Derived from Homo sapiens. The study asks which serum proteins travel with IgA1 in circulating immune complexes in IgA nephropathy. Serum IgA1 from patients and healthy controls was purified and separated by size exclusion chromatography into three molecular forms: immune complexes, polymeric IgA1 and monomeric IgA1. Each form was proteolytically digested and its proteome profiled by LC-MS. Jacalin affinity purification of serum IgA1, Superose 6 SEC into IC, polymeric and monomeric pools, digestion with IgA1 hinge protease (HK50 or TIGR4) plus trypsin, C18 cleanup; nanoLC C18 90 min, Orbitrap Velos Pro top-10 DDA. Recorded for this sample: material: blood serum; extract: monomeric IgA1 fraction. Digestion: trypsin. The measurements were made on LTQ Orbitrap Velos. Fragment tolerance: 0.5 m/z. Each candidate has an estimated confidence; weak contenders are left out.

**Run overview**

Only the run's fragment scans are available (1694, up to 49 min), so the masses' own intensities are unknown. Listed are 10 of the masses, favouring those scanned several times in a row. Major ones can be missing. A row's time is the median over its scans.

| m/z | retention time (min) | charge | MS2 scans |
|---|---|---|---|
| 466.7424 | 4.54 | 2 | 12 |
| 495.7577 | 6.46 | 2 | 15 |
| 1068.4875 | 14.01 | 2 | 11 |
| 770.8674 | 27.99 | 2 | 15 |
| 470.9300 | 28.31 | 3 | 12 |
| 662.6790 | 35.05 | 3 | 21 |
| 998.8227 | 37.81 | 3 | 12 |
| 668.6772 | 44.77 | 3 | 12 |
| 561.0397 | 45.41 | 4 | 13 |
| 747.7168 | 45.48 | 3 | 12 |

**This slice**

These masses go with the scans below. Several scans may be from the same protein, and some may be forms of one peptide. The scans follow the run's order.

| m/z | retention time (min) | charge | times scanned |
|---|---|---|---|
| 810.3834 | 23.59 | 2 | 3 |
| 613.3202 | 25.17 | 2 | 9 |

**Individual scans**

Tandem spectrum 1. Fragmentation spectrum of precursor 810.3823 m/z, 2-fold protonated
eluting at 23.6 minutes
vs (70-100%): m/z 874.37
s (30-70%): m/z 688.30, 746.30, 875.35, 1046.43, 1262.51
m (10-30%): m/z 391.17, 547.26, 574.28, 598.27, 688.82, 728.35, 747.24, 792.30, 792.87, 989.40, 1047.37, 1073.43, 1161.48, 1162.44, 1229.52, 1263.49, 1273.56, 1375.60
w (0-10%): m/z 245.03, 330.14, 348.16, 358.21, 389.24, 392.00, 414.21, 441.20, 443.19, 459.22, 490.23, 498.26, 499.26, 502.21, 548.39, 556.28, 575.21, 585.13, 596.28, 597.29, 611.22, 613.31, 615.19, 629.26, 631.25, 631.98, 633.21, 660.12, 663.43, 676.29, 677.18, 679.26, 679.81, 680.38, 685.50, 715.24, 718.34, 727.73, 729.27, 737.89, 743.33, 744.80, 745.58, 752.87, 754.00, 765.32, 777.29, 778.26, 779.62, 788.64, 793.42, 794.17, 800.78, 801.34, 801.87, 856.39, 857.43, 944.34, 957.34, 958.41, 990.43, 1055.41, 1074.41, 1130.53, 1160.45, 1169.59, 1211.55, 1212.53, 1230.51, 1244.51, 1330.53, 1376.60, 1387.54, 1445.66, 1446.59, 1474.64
Leading candidate: IMLTDGDPTEGVTDR (very strong, 99%)
Source protein: Inter-alpha-trypsin inhibitor heavy chain H1 (ITIH1, P19827)
Fragment matches: 245.03 b2+, 330.14 a3+, 358.21 b3+, 389.24 y7++, 391.17 y3+, 392.00 y3+ iso1, 441.20 b4-H2O+, 459.22 b4+, 490.23 y4+, 547.26 y5+, 548.39 y5+ iso1, 556.28 b5-H2O+, 574.28 b5+, 575.21 b5+ iso1, 613.31 b6-H2O+, 631.25 b6+, 676.29 y6+, 677.18 y6+ iso1, 679.26 y13-H2O++, 688.30 y13++, 728.35 b7-H2O+, 729.27 b7-H2O+ iso1, 746.30 b7+, 747.24 b7+ iso1, 777.29 y7+, 801.34 precursor-H2O++, 856.39 y8-H2O+, 874.37 y8+, 875.35 y8+ iso1, 944.34 b9+, 989.40 y9+, 990.43 y9+ iso1, 1046.43 y10+, 1047.37 y10+ iso1, 1055.41 b10-H2O+, 1073.43 b10+, 1074.41 b10+ iso1, 1130.53 b11+, 1161.48 y11+, 1162.44 y11+ iso1, 1211.55 b12-H2O+, 1212.53 b12-H2O+ iso1, 1229.52 b12+, 1230.51 b12+ iso1, 1244.51 y12-H2O+, 1262.51 y12+, 1263.49 y12+ iso1, 1330.53 b13+, 1375.60 y13+, 1376.60 y13+ iso1, 1445.66 b14+, 1446.59 b14+ iso1

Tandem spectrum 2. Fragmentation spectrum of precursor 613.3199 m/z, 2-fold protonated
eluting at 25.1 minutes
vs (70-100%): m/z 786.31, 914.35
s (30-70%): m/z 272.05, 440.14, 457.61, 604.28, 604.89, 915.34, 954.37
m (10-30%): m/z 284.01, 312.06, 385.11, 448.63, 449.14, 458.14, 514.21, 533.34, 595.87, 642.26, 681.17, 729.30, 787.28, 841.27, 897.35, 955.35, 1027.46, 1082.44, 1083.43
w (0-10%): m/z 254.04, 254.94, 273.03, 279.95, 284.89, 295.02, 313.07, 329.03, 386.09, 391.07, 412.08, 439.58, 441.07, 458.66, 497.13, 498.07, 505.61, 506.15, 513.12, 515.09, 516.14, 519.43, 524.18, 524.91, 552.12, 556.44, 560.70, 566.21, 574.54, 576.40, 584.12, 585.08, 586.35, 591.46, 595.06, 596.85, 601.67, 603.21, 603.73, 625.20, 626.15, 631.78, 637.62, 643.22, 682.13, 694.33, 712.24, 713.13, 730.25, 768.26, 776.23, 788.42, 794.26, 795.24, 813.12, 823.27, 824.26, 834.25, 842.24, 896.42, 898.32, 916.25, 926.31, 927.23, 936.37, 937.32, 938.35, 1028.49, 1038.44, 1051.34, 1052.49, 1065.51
Leading candidate: PGERGSQEIPR (very strong, 99%)
Source protein: Transmembrane protein 200C (TMEM200C, A6NKL6)
Fragment matches: 272.05 y2+, 284.01 b3+, 385.11 y3+, 386.09 y3+ iso1, 440.14 b4+, 441.07 b4+ iso1, 497.13 b5+, 498.07 b5+ iso1, 514.21 y4+, 515.09 y4+ iso1, 566.21 b6-H2O+, 584.12 b6+, 585.08 b6+ iso1, 604.28 precursor-H2O++, 642.26 y5+, 643.22 y5+ iso1, 694.33 b7-H2O+, 729.30 y6+, 730.25 y6+ iso1, 768.26 y7-H2O+, 786.31 y7+, 787.28 y7+ iso1, 824.26 b8-NH3+, 841.27 b8+, 842.24 b8+ iso1, 936.37 b9-H2O+, 954.37 b9+, 955.35 b9+ iso1, 1051.34 b10+, 1052.49 b10+ iso1

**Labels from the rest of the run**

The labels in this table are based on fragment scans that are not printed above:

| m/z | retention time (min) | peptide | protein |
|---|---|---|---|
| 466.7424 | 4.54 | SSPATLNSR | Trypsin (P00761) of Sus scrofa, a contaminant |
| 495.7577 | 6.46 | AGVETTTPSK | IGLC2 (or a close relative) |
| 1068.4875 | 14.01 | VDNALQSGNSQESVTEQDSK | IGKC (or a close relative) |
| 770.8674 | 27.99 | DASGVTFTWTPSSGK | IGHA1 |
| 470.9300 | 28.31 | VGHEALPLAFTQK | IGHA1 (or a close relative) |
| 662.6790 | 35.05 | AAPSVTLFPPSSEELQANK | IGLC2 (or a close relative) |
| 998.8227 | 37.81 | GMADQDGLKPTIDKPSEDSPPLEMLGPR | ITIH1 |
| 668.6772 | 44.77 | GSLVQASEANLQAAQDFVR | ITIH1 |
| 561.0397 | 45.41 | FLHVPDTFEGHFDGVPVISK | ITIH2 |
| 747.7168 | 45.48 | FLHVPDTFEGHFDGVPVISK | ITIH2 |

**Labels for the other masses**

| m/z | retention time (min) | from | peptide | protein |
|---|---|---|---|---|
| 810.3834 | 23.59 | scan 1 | IMLTDGDPTEGVTDR | ITIH1 |
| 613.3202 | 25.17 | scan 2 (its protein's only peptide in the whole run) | PGERGSQEIPR | TMEM200C (rests on one peptide) |